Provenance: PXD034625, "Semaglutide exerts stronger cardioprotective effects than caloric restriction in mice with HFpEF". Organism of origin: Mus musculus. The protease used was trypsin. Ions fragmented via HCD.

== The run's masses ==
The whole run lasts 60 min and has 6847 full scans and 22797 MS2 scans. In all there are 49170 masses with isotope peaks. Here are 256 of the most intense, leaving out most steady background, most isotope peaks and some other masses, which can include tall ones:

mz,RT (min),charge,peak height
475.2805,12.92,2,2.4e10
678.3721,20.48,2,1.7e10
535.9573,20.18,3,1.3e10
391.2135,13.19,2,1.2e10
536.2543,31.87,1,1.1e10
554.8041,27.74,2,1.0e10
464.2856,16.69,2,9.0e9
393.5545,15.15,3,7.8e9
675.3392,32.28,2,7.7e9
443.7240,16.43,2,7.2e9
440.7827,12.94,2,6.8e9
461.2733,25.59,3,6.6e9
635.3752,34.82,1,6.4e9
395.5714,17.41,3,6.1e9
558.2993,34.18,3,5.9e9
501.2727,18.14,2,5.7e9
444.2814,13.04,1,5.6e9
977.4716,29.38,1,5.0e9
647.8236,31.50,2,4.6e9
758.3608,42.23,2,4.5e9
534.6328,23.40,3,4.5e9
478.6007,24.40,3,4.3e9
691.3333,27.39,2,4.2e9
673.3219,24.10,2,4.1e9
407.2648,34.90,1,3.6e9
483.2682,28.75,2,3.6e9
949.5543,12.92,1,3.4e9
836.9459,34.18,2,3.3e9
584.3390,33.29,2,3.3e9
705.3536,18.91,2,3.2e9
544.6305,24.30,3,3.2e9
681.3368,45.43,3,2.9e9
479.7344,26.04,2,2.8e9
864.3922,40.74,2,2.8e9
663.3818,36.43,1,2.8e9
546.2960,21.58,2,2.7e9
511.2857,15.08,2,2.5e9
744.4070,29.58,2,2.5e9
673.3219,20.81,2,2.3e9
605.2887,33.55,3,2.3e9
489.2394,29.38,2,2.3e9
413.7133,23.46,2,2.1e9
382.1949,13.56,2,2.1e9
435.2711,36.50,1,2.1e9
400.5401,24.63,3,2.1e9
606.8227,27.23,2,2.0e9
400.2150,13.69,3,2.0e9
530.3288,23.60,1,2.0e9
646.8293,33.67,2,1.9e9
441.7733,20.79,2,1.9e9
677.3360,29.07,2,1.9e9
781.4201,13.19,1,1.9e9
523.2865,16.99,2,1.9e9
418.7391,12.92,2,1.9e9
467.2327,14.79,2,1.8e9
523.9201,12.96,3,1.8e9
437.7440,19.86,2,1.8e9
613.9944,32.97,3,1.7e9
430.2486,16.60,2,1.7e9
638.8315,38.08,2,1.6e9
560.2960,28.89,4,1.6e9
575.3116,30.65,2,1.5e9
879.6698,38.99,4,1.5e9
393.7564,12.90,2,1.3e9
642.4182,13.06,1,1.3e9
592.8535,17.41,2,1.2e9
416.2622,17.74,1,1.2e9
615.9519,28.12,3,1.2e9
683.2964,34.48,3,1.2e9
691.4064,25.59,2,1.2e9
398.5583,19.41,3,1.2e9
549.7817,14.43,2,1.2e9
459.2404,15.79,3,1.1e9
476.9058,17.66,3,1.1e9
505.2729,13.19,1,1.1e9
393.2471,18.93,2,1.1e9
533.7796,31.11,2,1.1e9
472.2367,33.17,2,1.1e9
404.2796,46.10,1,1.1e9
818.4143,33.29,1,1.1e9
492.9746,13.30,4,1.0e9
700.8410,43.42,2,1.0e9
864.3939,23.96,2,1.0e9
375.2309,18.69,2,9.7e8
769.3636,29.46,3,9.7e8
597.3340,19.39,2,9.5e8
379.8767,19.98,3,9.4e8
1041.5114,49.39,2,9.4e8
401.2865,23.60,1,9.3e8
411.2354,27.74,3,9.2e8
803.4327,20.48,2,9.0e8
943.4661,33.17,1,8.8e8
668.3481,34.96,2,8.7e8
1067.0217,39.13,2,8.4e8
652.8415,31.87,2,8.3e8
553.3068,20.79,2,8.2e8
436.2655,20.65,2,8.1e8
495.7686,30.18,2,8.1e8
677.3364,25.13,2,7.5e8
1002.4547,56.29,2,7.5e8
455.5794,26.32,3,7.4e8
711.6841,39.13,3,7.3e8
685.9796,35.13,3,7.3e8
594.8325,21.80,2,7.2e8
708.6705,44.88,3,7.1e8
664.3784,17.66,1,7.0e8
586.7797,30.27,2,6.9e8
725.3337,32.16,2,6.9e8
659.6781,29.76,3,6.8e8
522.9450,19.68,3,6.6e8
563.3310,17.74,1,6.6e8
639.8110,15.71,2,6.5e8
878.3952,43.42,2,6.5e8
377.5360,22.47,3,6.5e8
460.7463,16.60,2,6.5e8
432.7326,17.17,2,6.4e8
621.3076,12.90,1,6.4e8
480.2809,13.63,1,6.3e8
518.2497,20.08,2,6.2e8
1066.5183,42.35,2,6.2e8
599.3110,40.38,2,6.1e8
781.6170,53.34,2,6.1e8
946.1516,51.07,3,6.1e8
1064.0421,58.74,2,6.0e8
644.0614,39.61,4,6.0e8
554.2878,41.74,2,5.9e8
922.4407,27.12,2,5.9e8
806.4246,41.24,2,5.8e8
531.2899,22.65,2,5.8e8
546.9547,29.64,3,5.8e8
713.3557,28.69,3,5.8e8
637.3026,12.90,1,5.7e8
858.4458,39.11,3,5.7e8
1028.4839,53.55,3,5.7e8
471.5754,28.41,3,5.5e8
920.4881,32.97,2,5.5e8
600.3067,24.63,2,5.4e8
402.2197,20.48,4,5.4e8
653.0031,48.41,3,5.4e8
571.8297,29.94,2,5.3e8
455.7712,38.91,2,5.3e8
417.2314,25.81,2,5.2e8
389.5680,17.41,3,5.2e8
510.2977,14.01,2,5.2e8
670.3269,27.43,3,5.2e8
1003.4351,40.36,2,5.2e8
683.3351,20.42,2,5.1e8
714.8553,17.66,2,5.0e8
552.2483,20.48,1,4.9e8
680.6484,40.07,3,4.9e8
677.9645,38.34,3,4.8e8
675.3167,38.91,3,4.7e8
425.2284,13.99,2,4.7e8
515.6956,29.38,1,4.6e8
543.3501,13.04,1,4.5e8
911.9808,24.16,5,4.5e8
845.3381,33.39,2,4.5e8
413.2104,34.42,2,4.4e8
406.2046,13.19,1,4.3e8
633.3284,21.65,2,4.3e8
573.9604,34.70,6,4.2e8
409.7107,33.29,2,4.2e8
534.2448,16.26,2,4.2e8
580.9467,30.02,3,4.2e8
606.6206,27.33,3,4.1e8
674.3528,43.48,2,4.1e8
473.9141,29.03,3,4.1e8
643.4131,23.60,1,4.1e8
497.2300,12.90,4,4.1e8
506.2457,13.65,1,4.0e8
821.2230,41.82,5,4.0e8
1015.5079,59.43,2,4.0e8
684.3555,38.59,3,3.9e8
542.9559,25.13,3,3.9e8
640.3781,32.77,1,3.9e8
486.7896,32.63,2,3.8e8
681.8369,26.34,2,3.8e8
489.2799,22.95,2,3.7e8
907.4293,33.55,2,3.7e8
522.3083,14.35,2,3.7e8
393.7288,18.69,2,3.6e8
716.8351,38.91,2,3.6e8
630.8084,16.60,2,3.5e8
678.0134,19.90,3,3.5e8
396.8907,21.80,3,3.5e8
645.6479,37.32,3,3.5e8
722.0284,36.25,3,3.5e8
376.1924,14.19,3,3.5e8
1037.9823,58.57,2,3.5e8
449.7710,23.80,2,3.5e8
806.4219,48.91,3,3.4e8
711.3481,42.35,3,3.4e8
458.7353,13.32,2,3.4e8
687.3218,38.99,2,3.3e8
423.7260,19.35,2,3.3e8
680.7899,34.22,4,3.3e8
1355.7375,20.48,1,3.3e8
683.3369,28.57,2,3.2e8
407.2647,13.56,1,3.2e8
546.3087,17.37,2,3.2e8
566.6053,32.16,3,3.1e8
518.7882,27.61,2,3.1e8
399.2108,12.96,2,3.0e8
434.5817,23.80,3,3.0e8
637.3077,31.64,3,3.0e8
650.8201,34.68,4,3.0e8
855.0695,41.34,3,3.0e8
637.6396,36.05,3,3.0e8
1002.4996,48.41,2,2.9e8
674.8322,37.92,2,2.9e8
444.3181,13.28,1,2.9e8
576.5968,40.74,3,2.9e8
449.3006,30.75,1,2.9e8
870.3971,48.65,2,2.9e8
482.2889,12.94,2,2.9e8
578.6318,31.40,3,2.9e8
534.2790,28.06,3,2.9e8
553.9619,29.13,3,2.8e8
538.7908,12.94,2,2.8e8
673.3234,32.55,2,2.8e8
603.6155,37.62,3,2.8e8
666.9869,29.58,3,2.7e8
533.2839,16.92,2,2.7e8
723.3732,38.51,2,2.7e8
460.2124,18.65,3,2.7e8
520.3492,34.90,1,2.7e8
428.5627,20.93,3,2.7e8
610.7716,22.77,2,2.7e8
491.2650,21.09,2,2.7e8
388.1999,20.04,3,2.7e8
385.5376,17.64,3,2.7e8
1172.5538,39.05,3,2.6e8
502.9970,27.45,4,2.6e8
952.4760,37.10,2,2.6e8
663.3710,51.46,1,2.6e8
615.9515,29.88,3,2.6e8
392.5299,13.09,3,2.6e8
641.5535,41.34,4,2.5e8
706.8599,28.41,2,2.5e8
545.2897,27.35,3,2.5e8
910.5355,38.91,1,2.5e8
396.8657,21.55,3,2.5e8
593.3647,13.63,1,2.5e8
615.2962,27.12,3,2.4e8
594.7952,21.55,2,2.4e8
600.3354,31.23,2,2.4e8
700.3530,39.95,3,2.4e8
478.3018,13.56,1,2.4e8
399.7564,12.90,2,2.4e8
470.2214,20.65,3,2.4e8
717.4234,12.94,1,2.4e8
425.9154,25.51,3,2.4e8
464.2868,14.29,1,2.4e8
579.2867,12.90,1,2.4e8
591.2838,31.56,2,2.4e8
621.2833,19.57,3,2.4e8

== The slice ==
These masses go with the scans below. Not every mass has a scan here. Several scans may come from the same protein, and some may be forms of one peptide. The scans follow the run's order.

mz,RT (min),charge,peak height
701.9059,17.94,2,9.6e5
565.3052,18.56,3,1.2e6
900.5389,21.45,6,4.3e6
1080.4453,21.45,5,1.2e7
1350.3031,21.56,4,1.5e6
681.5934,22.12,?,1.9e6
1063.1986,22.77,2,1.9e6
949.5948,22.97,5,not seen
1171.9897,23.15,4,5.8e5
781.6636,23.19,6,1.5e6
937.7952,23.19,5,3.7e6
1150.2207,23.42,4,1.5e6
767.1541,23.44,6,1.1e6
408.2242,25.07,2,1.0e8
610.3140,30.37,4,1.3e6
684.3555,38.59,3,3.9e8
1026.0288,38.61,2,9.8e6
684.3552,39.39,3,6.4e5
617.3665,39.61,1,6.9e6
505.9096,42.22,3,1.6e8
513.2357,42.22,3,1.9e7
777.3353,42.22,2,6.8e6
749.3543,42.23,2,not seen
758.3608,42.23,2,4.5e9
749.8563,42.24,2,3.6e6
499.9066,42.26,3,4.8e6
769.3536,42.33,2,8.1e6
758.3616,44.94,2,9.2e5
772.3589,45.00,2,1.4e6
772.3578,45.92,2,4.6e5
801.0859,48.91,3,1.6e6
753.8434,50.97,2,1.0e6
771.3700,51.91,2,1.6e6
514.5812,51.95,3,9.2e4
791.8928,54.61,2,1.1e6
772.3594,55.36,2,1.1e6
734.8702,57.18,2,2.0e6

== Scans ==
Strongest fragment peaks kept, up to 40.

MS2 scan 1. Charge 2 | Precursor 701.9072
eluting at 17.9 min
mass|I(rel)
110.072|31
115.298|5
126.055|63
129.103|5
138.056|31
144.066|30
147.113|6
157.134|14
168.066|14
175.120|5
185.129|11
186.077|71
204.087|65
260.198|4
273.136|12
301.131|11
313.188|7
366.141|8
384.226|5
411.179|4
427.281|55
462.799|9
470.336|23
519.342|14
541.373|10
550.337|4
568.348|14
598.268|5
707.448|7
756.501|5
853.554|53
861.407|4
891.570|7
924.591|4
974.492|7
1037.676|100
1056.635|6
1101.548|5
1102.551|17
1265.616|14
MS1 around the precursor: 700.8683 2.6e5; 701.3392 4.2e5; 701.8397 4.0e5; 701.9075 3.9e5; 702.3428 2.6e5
Best match: IAPS[Glycan:O-HexNAc1Hex1]KAPILK (strong)
From: Kininogen-1 (Kng1, O08677)
Identified fragments: 129.10 (y1-H2O), 138.06 (HexNAc fragment), 144.07 (HexNAc fragment), 147.11 (y1), 157.13 (a2), 168.07 (HexNAc-2H2O), 185.13 (b2), 186.08 (HexNAc-H2O), 204.09 (HexNAc), 260.20 (y2), 313.19 (int(PSK)), 366.14 (HexHexNAc), 384.23 (int(APSK)), 427.28 (y8^2+), 462.80 (y9^2+), 470.34 (y4), 519.34 (Y0^2+), 541.37 (y5), 550.34 (b6-H2O), 568.35 (b6), 756.50 (y7), 853.55 (y8), 891.57 (b9), 924.59 (y9), 1037.68 (Y0)

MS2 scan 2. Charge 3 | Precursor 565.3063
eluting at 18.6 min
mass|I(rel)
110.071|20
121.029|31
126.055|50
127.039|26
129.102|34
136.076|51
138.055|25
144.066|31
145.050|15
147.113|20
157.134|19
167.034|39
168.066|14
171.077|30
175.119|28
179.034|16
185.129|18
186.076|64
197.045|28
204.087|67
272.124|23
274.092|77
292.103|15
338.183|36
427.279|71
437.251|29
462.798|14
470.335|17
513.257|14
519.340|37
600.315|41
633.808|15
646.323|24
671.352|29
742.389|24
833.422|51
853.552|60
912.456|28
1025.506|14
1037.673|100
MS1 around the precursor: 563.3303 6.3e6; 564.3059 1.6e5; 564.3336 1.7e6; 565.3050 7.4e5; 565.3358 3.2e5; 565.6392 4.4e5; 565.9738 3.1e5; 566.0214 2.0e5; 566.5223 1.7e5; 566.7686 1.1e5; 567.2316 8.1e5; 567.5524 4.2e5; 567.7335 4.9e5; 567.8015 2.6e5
Best match: IAPS[Glycan:O-HexNAc1Hex1NeuAc1]KAPILK (strong)
From: Kininogen-1 (Kng1, O08677)
Identified fragments: 129.10 (y1-H2O), 138.06 (HexNAc fragment), 144.07 (HexNAc fragment), 147.11 (y1), 157.13 (a2), 168.07 (HexNAc-2H2O), 185.13 (b2), 186.08 (HexNAc-H2O), 204.09 (HexNAc), 274.09 (NeuAc-H2O), 292.10 (NeuAc), 427.28 (y8^2+), 462.80 (y9^2+), 470.34 (y4), 519.34 (Y0^2+), 853.55 (y8), 1037.67 (Y0)

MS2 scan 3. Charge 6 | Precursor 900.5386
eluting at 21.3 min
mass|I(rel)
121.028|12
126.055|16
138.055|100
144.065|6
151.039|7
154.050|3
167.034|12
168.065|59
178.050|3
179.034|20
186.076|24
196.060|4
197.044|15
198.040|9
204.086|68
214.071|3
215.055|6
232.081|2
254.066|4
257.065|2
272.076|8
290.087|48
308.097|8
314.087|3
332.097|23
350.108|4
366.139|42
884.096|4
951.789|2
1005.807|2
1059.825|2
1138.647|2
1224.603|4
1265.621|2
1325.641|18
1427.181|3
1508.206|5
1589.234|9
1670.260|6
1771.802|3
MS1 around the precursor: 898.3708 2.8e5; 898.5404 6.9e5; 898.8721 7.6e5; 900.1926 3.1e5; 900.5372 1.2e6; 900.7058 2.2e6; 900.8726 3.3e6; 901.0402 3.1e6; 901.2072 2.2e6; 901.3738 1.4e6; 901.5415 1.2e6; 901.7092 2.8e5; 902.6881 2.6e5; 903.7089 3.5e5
Best match: no reliable match

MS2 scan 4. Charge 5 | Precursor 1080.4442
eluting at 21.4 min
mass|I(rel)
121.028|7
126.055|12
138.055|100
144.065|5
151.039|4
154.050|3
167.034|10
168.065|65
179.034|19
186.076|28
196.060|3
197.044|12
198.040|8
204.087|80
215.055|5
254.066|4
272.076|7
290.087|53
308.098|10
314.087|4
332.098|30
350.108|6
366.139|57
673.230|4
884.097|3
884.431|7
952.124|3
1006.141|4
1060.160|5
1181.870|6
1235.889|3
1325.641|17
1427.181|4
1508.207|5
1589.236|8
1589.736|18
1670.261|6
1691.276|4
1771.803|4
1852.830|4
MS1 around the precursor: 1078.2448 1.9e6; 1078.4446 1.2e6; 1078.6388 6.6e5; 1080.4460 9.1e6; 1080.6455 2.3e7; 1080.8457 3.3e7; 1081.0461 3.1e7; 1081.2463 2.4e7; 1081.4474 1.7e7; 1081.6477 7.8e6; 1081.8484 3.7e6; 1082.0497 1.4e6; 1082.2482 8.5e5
Best match: unknown

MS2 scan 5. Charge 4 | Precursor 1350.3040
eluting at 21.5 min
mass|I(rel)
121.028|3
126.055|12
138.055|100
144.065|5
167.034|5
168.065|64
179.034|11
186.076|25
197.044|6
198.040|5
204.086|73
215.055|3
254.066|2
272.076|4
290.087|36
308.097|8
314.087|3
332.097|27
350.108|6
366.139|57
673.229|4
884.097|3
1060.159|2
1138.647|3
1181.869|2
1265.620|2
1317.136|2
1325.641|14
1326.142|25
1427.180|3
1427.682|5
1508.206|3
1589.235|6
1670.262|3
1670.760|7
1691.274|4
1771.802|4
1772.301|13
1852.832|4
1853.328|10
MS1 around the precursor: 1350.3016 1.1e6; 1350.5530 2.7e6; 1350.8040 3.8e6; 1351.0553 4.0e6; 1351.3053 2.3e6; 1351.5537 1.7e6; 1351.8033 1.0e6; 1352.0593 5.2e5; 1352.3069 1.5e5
Best match: unidentified

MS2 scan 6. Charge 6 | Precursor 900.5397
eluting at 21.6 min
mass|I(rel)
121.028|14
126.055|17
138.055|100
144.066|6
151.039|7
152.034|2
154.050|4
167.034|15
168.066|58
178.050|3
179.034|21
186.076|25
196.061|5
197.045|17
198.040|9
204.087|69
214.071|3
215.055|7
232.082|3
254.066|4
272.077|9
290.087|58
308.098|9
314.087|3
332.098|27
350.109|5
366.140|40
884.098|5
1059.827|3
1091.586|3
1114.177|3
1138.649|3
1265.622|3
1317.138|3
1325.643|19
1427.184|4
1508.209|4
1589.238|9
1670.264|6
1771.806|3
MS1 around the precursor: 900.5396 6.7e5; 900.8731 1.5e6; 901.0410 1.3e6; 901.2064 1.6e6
Best match: unassigned

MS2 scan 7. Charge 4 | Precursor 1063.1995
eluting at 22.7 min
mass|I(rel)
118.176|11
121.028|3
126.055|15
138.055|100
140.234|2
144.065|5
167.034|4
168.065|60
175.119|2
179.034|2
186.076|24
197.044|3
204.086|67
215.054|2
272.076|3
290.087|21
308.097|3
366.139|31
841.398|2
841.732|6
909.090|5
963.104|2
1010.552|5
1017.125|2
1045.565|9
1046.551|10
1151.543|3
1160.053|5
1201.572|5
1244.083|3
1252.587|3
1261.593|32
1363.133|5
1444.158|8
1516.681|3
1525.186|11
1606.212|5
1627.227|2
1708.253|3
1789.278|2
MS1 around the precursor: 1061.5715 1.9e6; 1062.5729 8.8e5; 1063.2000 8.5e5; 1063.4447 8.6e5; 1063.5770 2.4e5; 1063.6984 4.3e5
Best match: no reliable match

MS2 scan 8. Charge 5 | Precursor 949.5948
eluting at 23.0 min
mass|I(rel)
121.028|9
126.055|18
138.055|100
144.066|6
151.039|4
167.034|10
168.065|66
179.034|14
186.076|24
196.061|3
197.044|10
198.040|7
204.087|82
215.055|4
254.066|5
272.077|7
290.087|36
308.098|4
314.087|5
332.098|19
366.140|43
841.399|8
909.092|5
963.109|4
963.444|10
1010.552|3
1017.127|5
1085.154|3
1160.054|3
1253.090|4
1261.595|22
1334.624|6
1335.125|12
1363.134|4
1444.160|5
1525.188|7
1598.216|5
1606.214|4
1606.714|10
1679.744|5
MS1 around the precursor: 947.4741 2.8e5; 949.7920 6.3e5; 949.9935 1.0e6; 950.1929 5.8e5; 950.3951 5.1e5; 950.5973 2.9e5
Best match: no reliable match

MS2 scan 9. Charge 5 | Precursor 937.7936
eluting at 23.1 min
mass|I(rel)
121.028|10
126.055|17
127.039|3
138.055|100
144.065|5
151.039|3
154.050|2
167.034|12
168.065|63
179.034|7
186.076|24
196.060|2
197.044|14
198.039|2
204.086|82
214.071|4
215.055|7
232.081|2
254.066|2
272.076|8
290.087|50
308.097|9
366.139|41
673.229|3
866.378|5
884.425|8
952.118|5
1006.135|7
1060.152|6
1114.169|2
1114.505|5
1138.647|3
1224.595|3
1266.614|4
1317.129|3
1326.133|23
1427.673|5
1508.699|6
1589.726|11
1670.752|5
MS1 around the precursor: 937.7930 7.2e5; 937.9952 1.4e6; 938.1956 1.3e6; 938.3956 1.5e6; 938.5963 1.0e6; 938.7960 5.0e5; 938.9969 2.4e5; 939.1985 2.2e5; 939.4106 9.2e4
Best match: no reliable match

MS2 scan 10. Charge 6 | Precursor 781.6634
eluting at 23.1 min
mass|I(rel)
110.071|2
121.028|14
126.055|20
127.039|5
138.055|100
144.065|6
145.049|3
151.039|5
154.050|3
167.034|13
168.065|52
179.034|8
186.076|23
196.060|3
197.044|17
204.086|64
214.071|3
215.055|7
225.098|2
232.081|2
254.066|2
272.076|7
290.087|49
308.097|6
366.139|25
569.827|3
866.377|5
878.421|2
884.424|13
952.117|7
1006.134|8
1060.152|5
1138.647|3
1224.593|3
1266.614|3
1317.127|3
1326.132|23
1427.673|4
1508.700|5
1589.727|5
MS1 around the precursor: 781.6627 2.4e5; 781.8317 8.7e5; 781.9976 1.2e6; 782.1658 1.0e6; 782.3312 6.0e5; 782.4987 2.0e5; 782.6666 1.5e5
Best match: no confident match

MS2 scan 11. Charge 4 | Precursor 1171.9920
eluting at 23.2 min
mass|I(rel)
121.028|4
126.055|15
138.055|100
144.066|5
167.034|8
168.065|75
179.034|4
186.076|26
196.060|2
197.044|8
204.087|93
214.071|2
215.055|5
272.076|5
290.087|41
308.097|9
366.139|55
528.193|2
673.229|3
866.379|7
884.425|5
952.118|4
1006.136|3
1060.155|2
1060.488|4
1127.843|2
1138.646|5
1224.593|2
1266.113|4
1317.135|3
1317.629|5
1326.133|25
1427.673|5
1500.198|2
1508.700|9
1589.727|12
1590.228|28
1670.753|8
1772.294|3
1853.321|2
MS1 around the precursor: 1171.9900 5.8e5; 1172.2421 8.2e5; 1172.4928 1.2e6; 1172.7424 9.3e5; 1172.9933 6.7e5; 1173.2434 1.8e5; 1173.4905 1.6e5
Best match: no reliable match

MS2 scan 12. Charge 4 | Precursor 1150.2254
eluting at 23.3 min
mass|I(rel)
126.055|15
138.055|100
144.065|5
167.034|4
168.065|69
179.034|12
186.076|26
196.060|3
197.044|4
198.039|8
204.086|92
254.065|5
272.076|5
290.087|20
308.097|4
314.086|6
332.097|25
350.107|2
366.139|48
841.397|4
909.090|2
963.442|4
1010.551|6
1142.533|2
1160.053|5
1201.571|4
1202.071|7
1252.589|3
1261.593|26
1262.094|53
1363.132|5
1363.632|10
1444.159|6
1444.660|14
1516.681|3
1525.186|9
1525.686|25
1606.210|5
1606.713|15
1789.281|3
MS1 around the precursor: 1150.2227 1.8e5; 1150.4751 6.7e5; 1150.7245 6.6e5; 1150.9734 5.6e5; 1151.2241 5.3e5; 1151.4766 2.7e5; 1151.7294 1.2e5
Best match: unknown

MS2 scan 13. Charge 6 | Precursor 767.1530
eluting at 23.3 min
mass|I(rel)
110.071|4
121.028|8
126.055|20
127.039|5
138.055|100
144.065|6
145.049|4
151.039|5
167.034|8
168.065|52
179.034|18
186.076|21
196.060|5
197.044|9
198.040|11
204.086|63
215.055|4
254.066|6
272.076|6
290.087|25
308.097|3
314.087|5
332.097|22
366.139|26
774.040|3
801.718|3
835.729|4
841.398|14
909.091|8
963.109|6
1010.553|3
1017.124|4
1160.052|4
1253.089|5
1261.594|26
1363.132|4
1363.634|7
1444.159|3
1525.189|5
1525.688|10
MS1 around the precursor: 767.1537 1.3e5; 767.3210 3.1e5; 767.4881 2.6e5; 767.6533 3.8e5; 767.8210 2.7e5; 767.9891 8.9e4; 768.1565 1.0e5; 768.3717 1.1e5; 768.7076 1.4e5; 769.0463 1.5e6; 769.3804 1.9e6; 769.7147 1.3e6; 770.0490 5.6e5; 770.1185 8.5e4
Best match: none found

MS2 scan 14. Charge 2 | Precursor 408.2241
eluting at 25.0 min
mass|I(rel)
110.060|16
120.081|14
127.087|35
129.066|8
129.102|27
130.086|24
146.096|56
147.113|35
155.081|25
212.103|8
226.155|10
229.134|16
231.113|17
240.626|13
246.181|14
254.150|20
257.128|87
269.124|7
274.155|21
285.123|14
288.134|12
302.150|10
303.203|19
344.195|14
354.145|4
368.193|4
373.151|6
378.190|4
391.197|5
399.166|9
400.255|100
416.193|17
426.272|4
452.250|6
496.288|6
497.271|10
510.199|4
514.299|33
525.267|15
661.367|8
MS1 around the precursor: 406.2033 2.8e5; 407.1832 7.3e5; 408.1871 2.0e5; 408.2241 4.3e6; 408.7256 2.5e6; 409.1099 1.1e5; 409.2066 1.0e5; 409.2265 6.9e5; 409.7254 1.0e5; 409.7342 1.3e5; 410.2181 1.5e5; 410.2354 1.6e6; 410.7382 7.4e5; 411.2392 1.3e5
Best match: [Delta:H(2)C(2)]-QFNPGVK (strong)
From: Kininogen-1 (Kng1, O08677)
Identified fragments: 120.08 (imm. F), 127.09 (a1), 129.10 (y1-H2O), 130.09 (y1-NH3), 147.11 (y1), 155.08 (b1), 212.10 (int(NP)), 246.18 (y2), 254.15 (int(PGV)), 269.12 (int(NPG)), 274.16 (a2), 285.12 (b2-NH3), 302.15 (b2), 303.20 (y3), 368.19 (int(NPGV)), 399.17 (b3-NH3), 400.26 (y4), 416.19 (b3), 497.27 (y5-NH3), 514.30 (y5), 661.37 (y6)

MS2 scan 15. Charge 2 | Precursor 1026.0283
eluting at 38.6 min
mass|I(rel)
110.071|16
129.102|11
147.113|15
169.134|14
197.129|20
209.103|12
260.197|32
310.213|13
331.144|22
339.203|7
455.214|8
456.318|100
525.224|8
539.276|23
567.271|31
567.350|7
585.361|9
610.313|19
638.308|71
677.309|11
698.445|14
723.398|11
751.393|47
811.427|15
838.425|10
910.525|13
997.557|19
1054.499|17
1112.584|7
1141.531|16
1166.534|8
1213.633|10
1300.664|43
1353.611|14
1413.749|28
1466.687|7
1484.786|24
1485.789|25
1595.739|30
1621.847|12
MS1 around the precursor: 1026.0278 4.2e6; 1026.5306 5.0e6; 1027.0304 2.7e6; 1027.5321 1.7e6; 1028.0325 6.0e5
Best match: IGC[Carbamidomethyl]VHAISTDSPDLEPVLK (very strong)
From: Kininogen-1 (Kng1, O08677)
Identified fragments: 110.07 (imm. H), 129.10 (y1-H2O), 147.11 (y1), 169.13 (int(PV-CO)), 197.13 (int(PV)), 209.10 (int(HA)), 260.20 (y2), 310.21 (int(PVL)), 331.14 (b3), 455.21 (int(PDLE)), 456.32 (y4), 539.28 (a5), 567.27 (b5), 567.35 (y5-H2O), 585.36 (y5), 610.31 (a6), 638.31 (b6), 677.31 (b13^2+), 698.45 (y6), 723.40 (a7), 751.39 (b7), 811.43 (y15^2+), 838.43 (b8), 910.53 (y8), 997.56 (y9), 1054.50 (b10), 1112.58 (y10), 1141.53 (b11), 1213.63 (y11), 1300.66 (y12), 1353.61 (b13), 1413.75 (y13), 1466.69 (b14), 1484.79 (y14), 1485.79 (y14 iso1), 1595.74 (b15), 1621.85 (y15)

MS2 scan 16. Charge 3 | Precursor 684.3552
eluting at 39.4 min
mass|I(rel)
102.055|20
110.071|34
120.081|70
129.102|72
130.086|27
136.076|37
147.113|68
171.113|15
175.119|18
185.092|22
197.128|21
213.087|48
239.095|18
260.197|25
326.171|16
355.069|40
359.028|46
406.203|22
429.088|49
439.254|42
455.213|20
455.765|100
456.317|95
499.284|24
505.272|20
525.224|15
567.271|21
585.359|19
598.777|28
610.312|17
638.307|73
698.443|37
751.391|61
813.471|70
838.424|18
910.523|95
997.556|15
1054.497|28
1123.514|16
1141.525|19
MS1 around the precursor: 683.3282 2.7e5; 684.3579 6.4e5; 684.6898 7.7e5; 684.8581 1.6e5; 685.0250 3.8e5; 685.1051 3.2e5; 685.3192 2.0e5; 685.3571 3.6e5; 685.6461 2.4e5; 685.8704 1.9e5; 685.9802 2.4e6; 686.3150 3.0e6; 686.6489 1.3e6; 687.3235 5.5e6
Same neutral mass as scan 15, in a different charge state. Recurring here: scan 15's b11, y1, y2, y4, y5, y6, y8 and y9.
Best match: IGC[Carbamidomethyl]VHAISTDSPDLEPVLK (very strong)
From: Kininogen-1 (Kng1, O08677)
Identified fragments: 102.06 (imm. E), 110.07 (imm. H), 129.10 (y1-H2O), 130.09 (y1-NH3), 147.11 (y1), 171.11 (b2), 185.09 (int(SP)), 197.13 (int(PV)), 213.09 (int(PD)), 260.20 (y2), 326.17 (int(PDL)), 439.25 (int(LEPV)), 455.21 (int(PDLE)), 455.77 (y8^2+), 456.32 (y4), 499.28 (y9^2+), 567.27 (b5), 585.36 (y5), 610.31 (a6), 638.31 (b6), 698.44 (y6), 751.39 (b7), 813.47 (y7), 838.42 (b8), 910.52 (y8), 997.56 (y9), 1054.50 (b10), 1123.51 (b11-H2O), 1141.53 (b11)

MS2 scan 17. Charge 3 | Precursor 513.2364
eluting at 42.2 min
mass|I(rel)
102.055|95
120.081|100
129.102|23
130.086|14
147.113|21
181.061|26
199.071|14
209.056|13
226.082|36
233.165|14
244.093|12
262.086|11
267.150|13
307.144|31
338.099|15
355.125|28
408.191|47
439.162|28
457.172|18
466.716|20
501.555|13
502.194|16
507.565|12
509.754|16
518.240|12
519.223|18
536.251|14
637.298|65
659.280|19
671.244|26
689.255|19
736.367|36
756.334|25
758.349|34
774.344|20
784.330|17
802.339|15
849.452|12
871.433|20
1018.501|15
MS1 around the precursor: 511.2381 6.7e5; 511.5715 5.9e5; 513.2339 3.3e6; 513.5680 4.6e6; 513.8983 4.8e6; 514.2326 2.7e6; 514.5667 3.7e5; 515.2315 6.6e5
Best match: no reliable match

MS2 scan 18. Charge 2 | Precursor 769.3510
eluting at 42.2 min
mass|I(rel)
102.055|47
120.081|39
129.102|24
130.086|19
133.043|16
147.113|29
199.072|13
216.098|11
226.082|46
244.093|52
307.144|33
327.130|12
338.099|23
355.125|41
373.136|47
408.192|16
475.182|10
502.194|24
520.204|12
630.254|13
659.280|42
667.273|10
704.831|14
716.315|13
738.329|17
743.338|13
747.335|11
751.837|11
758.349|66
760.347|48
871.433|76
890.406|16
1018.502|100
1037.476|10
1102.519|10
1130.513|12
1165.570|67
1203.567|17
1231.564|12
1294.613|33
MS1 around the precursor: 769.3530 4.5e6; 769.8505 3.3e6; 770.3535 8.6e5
Best match: none found

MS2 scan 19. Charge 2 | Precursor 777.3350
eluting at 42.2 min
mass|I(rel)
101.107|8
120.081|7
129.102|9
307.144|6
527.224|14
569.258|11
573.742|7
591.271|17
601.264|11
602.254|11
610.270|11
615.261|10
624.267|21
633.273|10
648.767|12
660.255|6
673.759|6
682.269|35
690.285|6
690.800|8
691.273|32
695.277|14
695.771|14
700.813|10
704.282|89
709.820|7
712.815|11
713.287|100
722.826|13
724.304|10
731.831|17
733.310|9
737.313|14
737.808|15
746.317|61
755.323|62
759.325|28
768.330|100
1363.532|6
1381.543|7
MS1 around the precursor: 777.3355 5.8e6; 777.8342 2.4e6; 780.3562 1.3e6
Best match: no peptide assigned

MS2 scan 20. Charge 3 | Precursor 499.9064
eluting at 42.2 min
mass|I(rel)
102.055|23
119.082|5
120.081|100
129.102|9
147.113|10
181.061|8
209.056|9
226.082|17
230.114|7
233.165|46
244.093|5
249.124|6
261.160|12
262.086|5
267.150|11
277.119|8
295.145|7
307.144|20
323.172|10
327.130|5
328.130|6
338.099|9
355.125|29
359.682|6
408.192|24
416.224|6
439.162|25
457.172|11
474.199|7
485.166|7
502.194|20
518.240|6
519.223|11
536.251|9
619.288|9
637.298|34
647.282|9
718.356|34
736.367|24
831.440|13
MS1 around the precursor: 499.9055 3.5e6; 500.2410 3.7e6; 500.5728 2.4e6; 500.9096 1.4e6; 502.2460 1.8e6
Best match: not identified

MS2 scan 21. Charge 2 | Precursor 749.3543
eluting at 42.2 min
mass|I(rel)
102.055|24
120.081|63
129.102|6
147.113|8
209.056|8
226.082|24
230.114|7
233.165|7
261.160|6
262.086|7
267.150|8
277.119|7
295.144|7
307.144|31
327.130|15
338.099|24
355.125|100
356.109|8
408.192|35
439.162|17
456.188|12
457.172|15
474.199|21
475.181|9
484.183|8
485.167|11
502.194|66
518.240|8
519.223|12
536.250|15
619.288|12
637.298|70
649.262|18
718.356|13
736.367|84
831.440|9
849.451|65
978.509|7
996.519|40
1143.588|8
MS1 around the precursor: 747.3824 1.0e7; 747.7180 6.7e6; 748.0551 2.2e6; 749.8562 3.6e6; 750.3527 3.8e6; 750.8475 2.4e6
Best match: E[Dehydrated]NEFFIVTQTC[Carbamidomethyl]K (moderate); else ENE[Dehydrated]FFIVTQTC[Carbamidomethyl]K (very weak)
From: Kininogen-1 (Kng1, O08677)
Identified fragments for the leading candidate: 102.06 (imm. E), 120.08 (imm. F), 129.10 (y1-H2O), 147.11 (y1), 209.06 (b2-NH3), 226.08 (b2), 230.11 (int(TQ)), 233.17 (int(FI-CO)), 261.16 (int(FI)), 262.09 (int(TC[Carbamidomethyl])), 267.15 (int(FF-CO)), 277.12 (int(EF)), 295.14 (int(FF)), 307.14 (y2), 327.13 (a3), 338.10 (b3-NH3), 355.13 (b3), 408.19 (y3), 474.20 (a4), 484.18 (b4-H2O), 485.17 (b4-NH3), 502.19 (b4), 518.24 (y4-H2O), 519.22 (y4-NH3), 536.25 (y4), 619.29 (y5-H2O), 637.30 (y5), 649.26 (b5), 718.36 (y6-H2O), 736.37 (y6), 831.44 (y7-H2O), 849.45 (y7), 978.51 (y8-H2O), 996.52 (y8), 1143.59 (y9)

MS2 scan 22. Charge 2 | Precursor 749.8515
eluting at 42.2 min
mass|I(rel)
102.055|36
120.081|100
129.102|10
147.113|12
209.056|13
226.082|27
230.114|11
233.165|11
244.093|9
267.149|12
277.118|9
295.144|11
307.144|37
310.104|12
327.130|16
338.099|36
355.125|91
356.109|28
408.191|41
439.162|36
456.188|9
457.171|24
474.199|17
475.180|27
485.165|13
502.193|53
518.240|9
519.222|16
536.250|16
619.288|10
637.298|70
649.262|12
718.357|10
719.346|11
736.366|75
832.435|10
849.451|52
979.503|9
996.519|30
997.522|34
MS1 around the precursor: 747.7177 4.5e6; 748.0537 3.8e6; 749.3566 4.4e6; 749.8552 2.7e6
Best match: EN[Ammonia-loss]EFFIVTQTC[Carbamidomethyl]K (weak)
From: Kininogen-1 (Kng1, O08677), if the peptide is right
Identified fragments: 102.06 (a1), 120.08 (imm. F), 129.10 (y1-H2O), 147.11 (y1), 209.06 (b2-H2O), 230.11 (int(TQ)), 267.15 (int(FF-CO)), 277.12 (int(EF)), 295.14 (int(FF)), 307.14 (y2), 338.10 (b3-H2O), 356.11 (b3), 408.19 (y3), 485.17 (b4-H2O), 518.24 (y4-H2O), 519.22 (y4-NH3), 536.25 (y4), 619.29 (y5-H2O), 637.30 (y5), 718.36 (y6-H2O), 719.35 (y6-NH3), 736.37 (y6), 849.45 (y7), 996.52 (y8), 997.52 (y8 iso1)

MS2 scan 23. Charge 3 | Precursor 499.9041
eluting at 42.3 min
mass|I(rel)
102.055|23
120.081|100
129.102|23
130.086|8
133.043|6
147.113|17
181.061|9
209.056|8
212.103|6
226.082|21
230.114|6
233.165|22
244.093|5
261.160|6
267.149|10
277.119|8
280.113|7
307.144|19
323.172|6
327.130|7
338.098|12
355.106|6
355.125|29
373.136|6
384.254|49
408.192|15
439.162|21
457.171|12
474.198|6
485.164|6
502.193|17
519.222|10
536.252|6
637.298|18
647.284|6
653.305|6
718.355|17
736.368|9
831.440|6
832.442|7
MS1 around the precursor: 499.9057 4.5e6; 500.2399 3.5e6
Best match: unknown

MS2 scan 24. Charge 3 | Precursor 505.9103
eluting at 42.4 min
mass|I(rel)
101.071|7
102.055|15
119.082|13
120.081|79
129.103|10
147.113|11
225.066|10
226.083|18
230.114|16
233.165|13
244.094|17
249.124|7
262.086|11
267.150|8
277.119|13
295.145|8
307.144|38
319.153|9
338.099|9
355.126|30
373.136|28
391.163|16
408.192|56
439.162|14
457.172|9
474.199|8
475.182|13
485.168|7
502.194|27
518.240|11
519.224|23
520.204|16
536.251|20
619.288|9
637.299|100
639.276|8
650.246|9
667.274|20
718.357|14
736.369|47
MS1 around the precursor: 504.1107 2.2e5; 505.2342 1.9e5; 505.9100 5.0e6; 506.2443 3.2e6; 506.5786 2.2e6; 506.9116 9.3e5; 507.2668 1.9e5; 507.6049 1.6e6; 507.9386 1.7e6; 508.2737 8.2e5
Best match: ENEFFIVTQTC[Carbamidomethyl]K (very strong)
From: Kininogen-1 (Kng1, O08677)
Identified fragments: 101.07 (imm. Q), 102.06 (a1), 120.08 (imm. F), 129.10 (y1-H2O), 147.11 (y1), 226.08 (b2-H2O), 230.11 (int(TQ)), 244.09 (b2), 249.12 (int(EF-CO)), 262.09 (int(TC[Carbamidomethyl])), 267.15 (int(FF-CO)), 277.12 (int(EF)), 295.15 (int(FF)), 307.14 (y2), 319.15 (y5^2+), 355.13 (b3-H2O), 373.14 (b3), 391.16 (y3-NH3), 408.19 (y3), 502.19 (b4-H2O), 518.24 (y4-H2O), 519.22 (y4-NH3), 520.20 (b4), 536.25 (y4), 619.29 (y5-H2O), 637.30 (y5), 639.28 (a5), 650.25 (b5-NH3), 667.27 (b5), 718.36 (y6-H2O), 736.37 (y6)

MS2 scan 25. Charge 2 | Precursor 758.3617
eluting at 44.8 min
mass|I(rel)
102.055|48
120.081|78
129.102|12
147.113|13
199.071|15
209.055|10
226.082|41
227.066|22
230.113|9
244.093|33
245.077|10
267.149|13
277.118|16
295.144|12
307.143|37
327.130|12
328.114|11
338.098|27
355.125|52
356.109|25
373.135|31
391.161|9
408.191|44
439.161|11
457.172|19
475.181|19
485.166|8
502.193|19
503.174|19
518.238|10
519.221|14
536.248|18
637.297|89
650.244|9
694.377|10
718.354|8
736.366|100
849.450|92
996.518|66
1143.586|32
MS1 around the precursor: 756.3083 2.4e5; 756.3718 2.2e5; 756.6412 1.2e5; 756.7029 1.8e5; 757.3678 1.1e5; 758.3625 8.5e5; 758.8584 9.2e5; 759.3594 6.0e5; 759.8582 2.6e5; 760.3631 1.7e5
Same neutral mass as scan 24, at another charge, but 2 min later. The peaks in common include that scan's b2, b3, y1, y2, y3, y4, y5 and y6.
Best match: ENEFFIVTQTC[Carbamidomethyl]K (very strong)
From: Kininogen-1 (Kng1, O08677)
Identified fragments: 102.06 (a1), 120.08 (imm. F), 129.10 (y1-H2O), 147.11 (y1), 226.08 (b2-H2O), 227.07 (b2-NH3), 230.11 (int(TQ)), 244.09 (b2), 267.15 (int(FF-CO)), 277.12 (int(EF)), 295.14 (int(FF)), 307.14 (y2), 355.13 (b3-H2O), 356.11 (b3-NH3), 373.14 (b3), 391.16 (y3-NH3), 408.19 (y3), 502.19 (b4-H2O), 503.17 (b4-NH3), 518.24 (y4-H2O), 519.22 (y4-NH3), 536.25 (y4), 637.30 (y5), 650.24 (b5-NH3), 718.35 (y6-H2O), 736.37 (y6), 849.45 (y7), 996.52 (y8), 1143.59 (y9)

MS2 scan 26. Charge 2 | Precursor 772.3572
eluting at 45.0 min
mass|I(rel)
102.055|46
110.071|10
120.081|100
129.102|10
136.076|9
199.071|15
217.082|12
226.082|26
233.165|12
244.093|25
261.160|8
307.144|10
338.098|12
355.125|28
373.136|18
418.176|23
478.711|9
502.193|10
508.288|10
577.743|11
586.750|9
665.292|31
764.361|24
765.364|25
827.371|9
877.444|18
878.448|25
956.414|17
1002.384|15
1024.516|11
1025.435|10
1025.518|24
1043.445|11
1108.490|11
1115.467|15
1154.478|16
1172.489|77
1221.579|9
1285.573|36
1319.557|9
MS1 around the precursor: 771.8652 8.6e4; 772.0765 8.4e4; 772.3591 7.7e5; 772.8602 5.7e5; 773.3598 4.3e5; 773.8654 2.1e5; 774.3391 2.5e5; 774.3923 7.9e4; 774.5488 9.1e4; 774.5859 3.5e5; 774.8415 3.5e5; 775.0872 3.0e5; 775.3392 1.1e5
Against scan 24, the neutral mass is about 27.99 Da heavier. The peaks in common include scan 24's b2, b3 and y2. Shifted by that mass: that scan's y5 to 665.29, y6 to 764.36.
Best match: ENEFFIVTQT[Formyl]C[Carbamidomethyl]K (weak); else ENEFFIVT[Formyl]QTC[Carbamidomethyl]K (very weak)
From: Kininogen-1 (Kng1, O08677)
Identified fragments for the leading candidate: 102.06 (a1), 120.08 (imm. F), 129.10 (y1-H2O), 226.08 (b2-H2O), 233.17 (int(FI-CO)), 244.09 (b2), 261.16 (int(FI)), 307.14 (y2), 355.13 (b3-H2O), 373.14 (b3), 418.18 (y3-H2O), 502.19 (b4-H2O), 665.29 (y5), 764.36 (y6), 877.44 (y7), 1024.52 (y8)

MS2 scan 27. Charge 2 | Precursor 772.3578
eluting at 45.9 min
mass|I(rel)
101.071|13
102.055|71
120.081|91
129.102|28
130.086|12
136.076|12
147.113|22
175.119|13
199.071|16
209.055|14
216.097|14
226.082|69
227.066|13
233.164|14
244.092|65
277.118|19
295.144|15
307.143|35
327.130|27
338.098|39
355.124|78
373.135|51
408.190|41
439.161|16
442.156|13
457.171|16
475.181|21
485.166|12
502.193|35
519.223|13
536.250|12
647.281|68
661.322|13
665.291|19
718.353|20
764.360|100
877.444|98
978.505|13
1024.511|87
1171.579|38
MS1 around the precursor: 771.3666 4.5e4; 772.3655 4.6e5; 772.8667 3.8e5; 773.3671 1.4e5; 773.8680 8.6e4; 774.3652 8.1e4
Compared with scan 24, this peptide measures about 27.99 Da heavier. Recurring here: scan 24's b2, b3, y1, y2, y3 and y4. Moved by the same mass: scan 24's y5 to 665.29, y6 to 764.36.
Best match: ENEFFIVT[Formyl]QTC[Carbamidomethyl]K (strong)
From: Kininogen-1 (Kng1, O08677)
Identified fragments: 101.07 (imm. Q), 102.06 (a1), 120.08 (imm. F), 129.10 (y1-H2O), 130.09 (y1-NH3), 147.11 (y1), 216.10 (a2), 226.08 (b2-H2O), 227.07 (b2-NH3), 244.09 (b2), 277.12 (int(EF)), 295.14 (int(FF)), 307.14 (y2), 355.12 (b3-H2O), 373.14 (b3), 408.19 (y3), 502.19 (b4-H2O), 519.22 (y4-NH3), 536.25 (y4), 647.28 (y5-H2O), 665.29 (y5), 764.36 (y6), 877.44 (y7), 1024.51 (y8), 1171.58 (y9)

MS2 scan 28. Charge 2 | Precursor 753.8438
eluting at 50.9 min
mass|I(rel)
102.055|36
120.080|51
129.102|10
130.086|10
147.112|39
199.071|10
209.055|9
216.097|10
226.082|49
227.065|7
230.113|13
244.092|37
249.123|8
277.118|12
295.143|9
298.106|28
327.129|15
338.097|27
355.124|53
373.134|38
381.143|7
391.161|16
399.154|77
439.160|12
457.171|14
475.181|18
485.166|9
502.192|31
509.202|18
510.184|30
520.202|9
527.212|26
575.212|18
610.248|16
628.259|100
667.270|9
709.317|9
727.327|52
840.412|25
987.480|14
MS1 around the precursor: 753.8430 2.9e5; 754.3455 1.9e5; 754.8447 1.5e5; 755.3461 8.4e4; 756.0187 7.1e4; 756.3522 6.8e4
Relative to scan 25, this peptide measures about 9.04 Da lighter. The peaks in common include scan 25's b2, b3 and y1. Shifted by that mass: that scan's y2 to 298.11, y3 to 399.15, y4 to 527.21, y5 to 628.26, y6 to 727.33.
Best match: ENEFFIVTQTC[Trioxidation]K (strong)
From: Kininogen-1 (Kng1, O08677)
Identified fragments: 102.06 (a1), 120.08 (imm. F), 129.10 (y1-H2O), 130.09 (y1-NH3), 147.11 (y1), 216.10 (a2), 226.08 (b2-H2O), 227.07 (b2-NH3), 230.11 (int(TQ)), 244.09 (b2), 249.12 (int(EF-CO)), 277.12 (int(EF)), 295.14 (int(FF)), 298.11 (y2), 355.12 (b3-H2O), 373.13 (b3), 381.14 (y3-H2O), 391.16 (int(NEF)), 399.15 (y3), 502.19 (b4-H2O), 509.20 (y4-H2O), 510.18 (y4-NH3), 520.20 (b4), 527.21 (y4), 610.25 (y5-H2O), 628.26 (y5), 667.27 (b5), 709.32 (y6-H2O), 727.33 (y6), 840.41 (y7), 987.48 (y8)

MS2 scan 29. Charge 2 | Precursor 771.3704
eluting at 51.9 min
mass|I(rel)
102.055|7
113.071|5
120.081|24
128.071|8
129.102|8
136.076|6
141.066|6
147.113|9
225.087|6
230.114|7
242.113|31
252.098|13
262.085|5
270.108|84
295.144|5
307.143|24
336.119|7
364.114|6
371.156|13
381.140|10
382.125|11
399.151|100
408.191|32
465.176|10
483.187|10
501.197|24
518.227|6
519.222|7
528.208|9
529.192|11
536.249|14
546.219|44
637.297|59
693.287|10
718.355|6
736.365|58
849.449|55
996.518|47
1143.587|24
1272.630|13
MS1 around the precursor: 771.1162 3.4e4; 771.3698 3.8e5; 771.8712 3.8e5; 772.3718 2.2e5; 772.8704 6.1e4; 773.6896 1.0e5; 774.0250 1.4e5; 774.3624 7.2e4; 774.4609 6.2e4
Relative to scan 24, the neutral mass is about 26.02 Da heavier. The peaks in common include scan 24's y1, y2, y3, y4, y5 and y6. Shifted by that mass: scan 24's b2 to 270.11, b3 to 399.15, b4 to 546.22, b5 to 693.29.
Best match: [Delta:H(2)C(2)]-ENEFFIVTQTC[Carbamidomethyl]K (strong)
From: Kininogen-1 (Kng1, O08677)
Identified fragments: 102.06 (imm. E), 120.08 (imm. F), 128.07 (a1), 129.10 (y1-H2O), 147.11 (y1), 230.11 (int(TQ)), 242.11 (a2), 252.10 (b2-H2O), 262.09 (int(TC[Carbamidomethyl])), 270.11 (b2), 295.14 (int(FF)), 307.14 (y2), 371.16 (a3), 381.14 (b3-H2O), 382.13 (b3-NH3), 399.15 (b3), 408.19 (y3), 518.23 (a4), 519.22 (y4-NH3), 528.21 (b4-H2O), 529.19 (b4-NH3), 536.25 (y4), 546.22 (b4), 637.30 (y5), 693.29 (b5), 718.36 (y6-H2O), 736.37 (y6), 849.45 (y7), 996.52 (y8), 1143.59 (y9), 1272.63 (y10)

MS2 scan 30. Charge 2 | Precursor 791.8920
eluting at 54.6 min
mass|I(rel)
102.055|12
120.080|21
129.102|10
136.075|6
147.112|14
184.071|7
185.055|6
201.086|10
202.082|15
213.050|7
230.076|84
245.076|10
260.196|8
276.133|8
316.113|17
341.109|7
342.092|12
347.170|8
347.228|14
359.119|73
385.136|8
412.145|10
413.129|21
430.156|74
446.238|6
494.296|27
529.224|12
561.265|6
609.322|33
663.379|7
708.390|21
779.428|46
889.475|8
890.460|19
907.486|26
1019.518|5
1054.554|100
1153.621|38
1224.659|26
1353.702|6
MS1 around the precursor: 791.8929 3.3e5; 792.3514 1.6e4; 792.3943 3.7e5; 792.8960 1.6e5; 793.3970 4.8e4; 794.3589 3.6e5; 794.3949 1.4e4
Best match: NDEAVFQAVDFSLK (very strong)
From: Kininogen-1 (Kng1, O08677)
Identified fragments: 102.06 (imm. E), 120.08 (imm. F), 129.10 (y1-H2O), 147.11 (y1), 201.09 (int(EA)), 202.08 (a2), 213.05 (b2-NH3), 230.08 (b2), 245.08 (int(DE)), 260.20 (y2), 276.13 (int(FQ)), 316.11 (int(DEA)), 341.11 (b3-H2O), 342.09 (b3-NH3), 347.17 (int(FQA)), 347.23 (y3), 359.12 (b3), 412.15 (b4-H2O), 413.13 (b4-NH3), 430.16 (b4), 446.24 (int(AVFQ)), 494.30 (y4), 529.22 (b5), 609.32 (y5), 708.39 (y6), 779.43 (y7), 889.48 (y8-H2O), 890.46 (y8-NH3), 907.49 (y8), 1054.55 (y9), 1153.62 (y10), 1224.66 (y11), 1353.70 (y12)

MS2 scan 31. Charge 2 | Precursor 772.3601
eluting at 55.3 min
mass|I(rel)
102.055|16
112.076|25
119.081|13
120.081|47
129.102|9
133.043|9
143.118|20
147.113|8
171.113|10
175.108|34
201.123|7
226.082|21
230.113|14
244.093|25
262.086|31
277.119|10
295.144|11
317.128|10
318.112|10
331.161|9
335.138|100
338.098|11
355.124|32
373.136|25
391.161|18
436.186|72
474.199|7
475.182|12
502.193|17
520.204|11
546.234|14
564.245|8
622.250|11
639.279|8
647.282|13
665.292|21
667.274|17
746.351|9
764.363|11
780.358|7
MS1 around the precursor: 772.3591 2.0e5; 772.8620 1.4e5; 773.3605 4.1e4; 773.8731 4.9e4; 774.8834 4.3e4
Same precursor as scan 27, but 9 min later. A modification may sit on another residue here, which would move the fragments between the two sites. Recurring here: that scan's b2, b3, y5 and y6.
Best match: ENEFFIVTQTC[Carbamidomethyl]K[Formyl] (strong)
From: Kininogen-1 (Kng1, O08677)
Identified fragments: 102.06 (a1), 120.08 (imm. F), 133.04 (imm. C(cam)), 175.11 (y1), 201.12 (int(VT)), 226.08 (b2-H2O), 230.11 (int(TQ)), 244.09 (b2), 262.09 (int(TC[Carbamidomethyl])), 277.12 (int(EF)), 295.14 (int(FF)), 317.13 (y2-H2O), 318.11 (y2-NH3), 331.16 (int(TQT)), 335.14 (y2), 355.12 (b3-H2O), 373.14 (b3), 391.16 (int(NEF)), 436.19 (y3), 502.19 (b4-H2O), 520.20 (b4), 546.23 (y4-H2O), 564.25 (y4), 639.28 (a5), 647.28 (y5-H2O), 665.29 (y5), 667.27 (b5), 746.35 (y6-H2O), 764.36 (y6), 780.36 (b6)

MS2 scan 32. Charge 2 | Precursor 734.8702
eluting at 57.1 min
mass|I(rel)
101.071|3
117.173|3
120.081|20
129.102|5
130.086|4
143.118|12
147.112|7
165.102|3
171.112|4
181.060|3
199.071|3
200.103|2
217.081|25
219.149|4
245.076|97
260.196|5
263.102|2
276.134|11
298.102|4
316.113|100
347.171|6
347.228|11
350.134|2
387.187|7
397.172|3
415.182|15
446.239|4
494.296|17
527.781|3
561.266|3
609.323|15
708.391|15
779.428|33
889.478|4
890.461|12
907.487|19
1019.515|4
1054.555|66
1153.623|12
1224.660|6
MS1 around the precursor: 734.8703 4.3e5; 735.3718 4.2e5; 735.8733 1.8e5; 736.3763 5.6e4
Compared with scan 30, this peptide measures about 114.04 Da lighter. Recurring here: that scan's y4, y5, y6, y7, y8, y9, y10 and y11. Moved by the same mass: scan 30's b3 to 245.08 (b2 here), b4 to 316.11 (b3 here), b5 to 415.18 (b4 here).
Best match: DEAVFQAVDFSLK (very strong)
From: Kininogen-1 (Kng1, O08677)
Identified fragments: 101.07 (imm. Q), 120.08 (imm. F), 129.10 (y1-H2O), 130.09 (y1-NH3), 143.12 (int(AV-CO)), 147.11 (y1), 171.11 (int(AV)), 200.10 (int(QA)), 217.08 (a2), 245.08 (b2), 260.20 (y2), 263.10 (int(DF)), 276.13 (int(FQ)), 298.10 (b3-H2O), 316.11 (b3), 347.17 (int(FQA)), 347.23 (y3), 350.13 (int(DFS)), 387.19 (a4), 397.17 (b4-H2O), 415.18 (b4), 446.24 (int(AVFQ)), 494.30 (y4), 527.78 (y9^2+), 609.32 (y5), 708.39 (y6), 779.43 (y7), 889.48 (y8-H2O), 890.46 (y8-NH3), 907.49 (y8), 1054.56 (y9), 1153.62 (y10), 1224.66 (y11)

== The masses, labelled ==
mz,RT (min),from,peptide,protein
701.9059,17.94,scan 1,IAPS[Glycan:O-HexNAc1Hex1]KAPILK,Kng1
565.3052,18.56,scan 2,IAPS[Glycan:O-HexNAc1Hex1NeuAc1]KAPILK,Kng1
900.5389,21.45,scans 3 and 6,unknown,-
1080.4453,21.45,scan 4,unknown,-
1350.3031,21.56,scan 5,unknown,-
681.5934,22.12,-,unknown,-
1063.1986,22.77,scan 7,unknown,-
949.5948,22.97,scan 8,unknown,-
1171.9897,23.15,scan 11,unknown,-
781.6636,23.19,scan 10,unknown,-
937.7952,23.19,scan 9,unknown,-
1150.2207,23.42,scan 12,unknown,-
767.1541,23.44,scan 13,unknown,-
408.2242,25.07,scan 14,[Delta:H(2)C(2)]-QFNPGVK,Kng1
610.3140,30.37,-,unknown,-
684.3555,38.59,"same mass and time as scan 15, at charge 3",IGC[Carbamidomethyl]VHAISTDSPDLEPVLK,Kng1
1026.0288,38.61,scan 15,IGC[Carbamidomethyl]VHAISTDSPDLEPVLK,Kng1
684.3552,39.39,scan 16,IGC[Carbamidomethyl]VHAISTDSPDLEPVLK,Kng1
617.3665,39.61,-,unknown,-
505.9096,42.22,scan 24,ENEFFIVTQTC[Carbamidomethyl]K,Kng1
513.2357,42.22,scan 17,unknown,-
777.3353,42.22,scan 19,unknown,-
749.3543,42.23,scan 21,E[Dehydrated]NEFFIVTQTC[Carbamidomethyl]K (site uncertain),Kng1
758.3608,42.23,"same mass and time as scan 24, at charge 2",ENEFFIVTQTC[Carbamidomethyl]K,Kng1
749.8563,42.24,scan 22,EN[Ammonia-loss]EFFIVTQTC[Carbamidomethyl]K (uncertain),"Kng1, if the peptide is right"
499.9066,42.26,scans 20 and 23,unknown,-
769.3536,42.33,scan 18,unknown,-
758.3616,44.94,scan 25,ENEFFIVTQTC[Carbamidomethyl]K,Kng1
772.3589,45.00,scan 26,ENEFFIVTQT[Formyl]C[Carbamidomethyl]K (site uncertain),Kng1
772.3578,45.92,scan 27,ENEFFIVT[Formyl]QTC[Carbamidomethyl]K,Kng1
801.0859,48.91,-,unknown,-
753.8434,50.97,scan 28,ENEFFIVTQTC[Trioxidation]K,Kng1
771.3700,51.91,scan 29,[Delta:H(2)C(2)]-ENEFFIVTQTC[Carbamidomethyl]K,Kng1
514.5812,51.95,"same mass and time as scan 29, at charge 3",[Delta:H(2)C(2)]-ENEFFIVTQTC[Carbamidomethyl]K,Kng1
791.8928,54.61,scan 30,NDEAVFQAVDFSLK,Kng1
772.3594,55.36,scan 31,ENEFFIVTQTC[Carbamidomethyl]K[Formyl],Kng1
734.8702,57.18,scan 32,DEAVFQAVDFSLK,Kng1

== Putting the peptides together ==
- Scans 1, 2, 14, 15, 16, 21, 24, 25, 26, 27, 28, 29, 30, 31 and 32: 6 peptides of Kininogen-1 (Kng1, O08677). These scans cover residues 29-49, 115-136 and 142-160 of its 661 residues. Scan 22 may belong here too.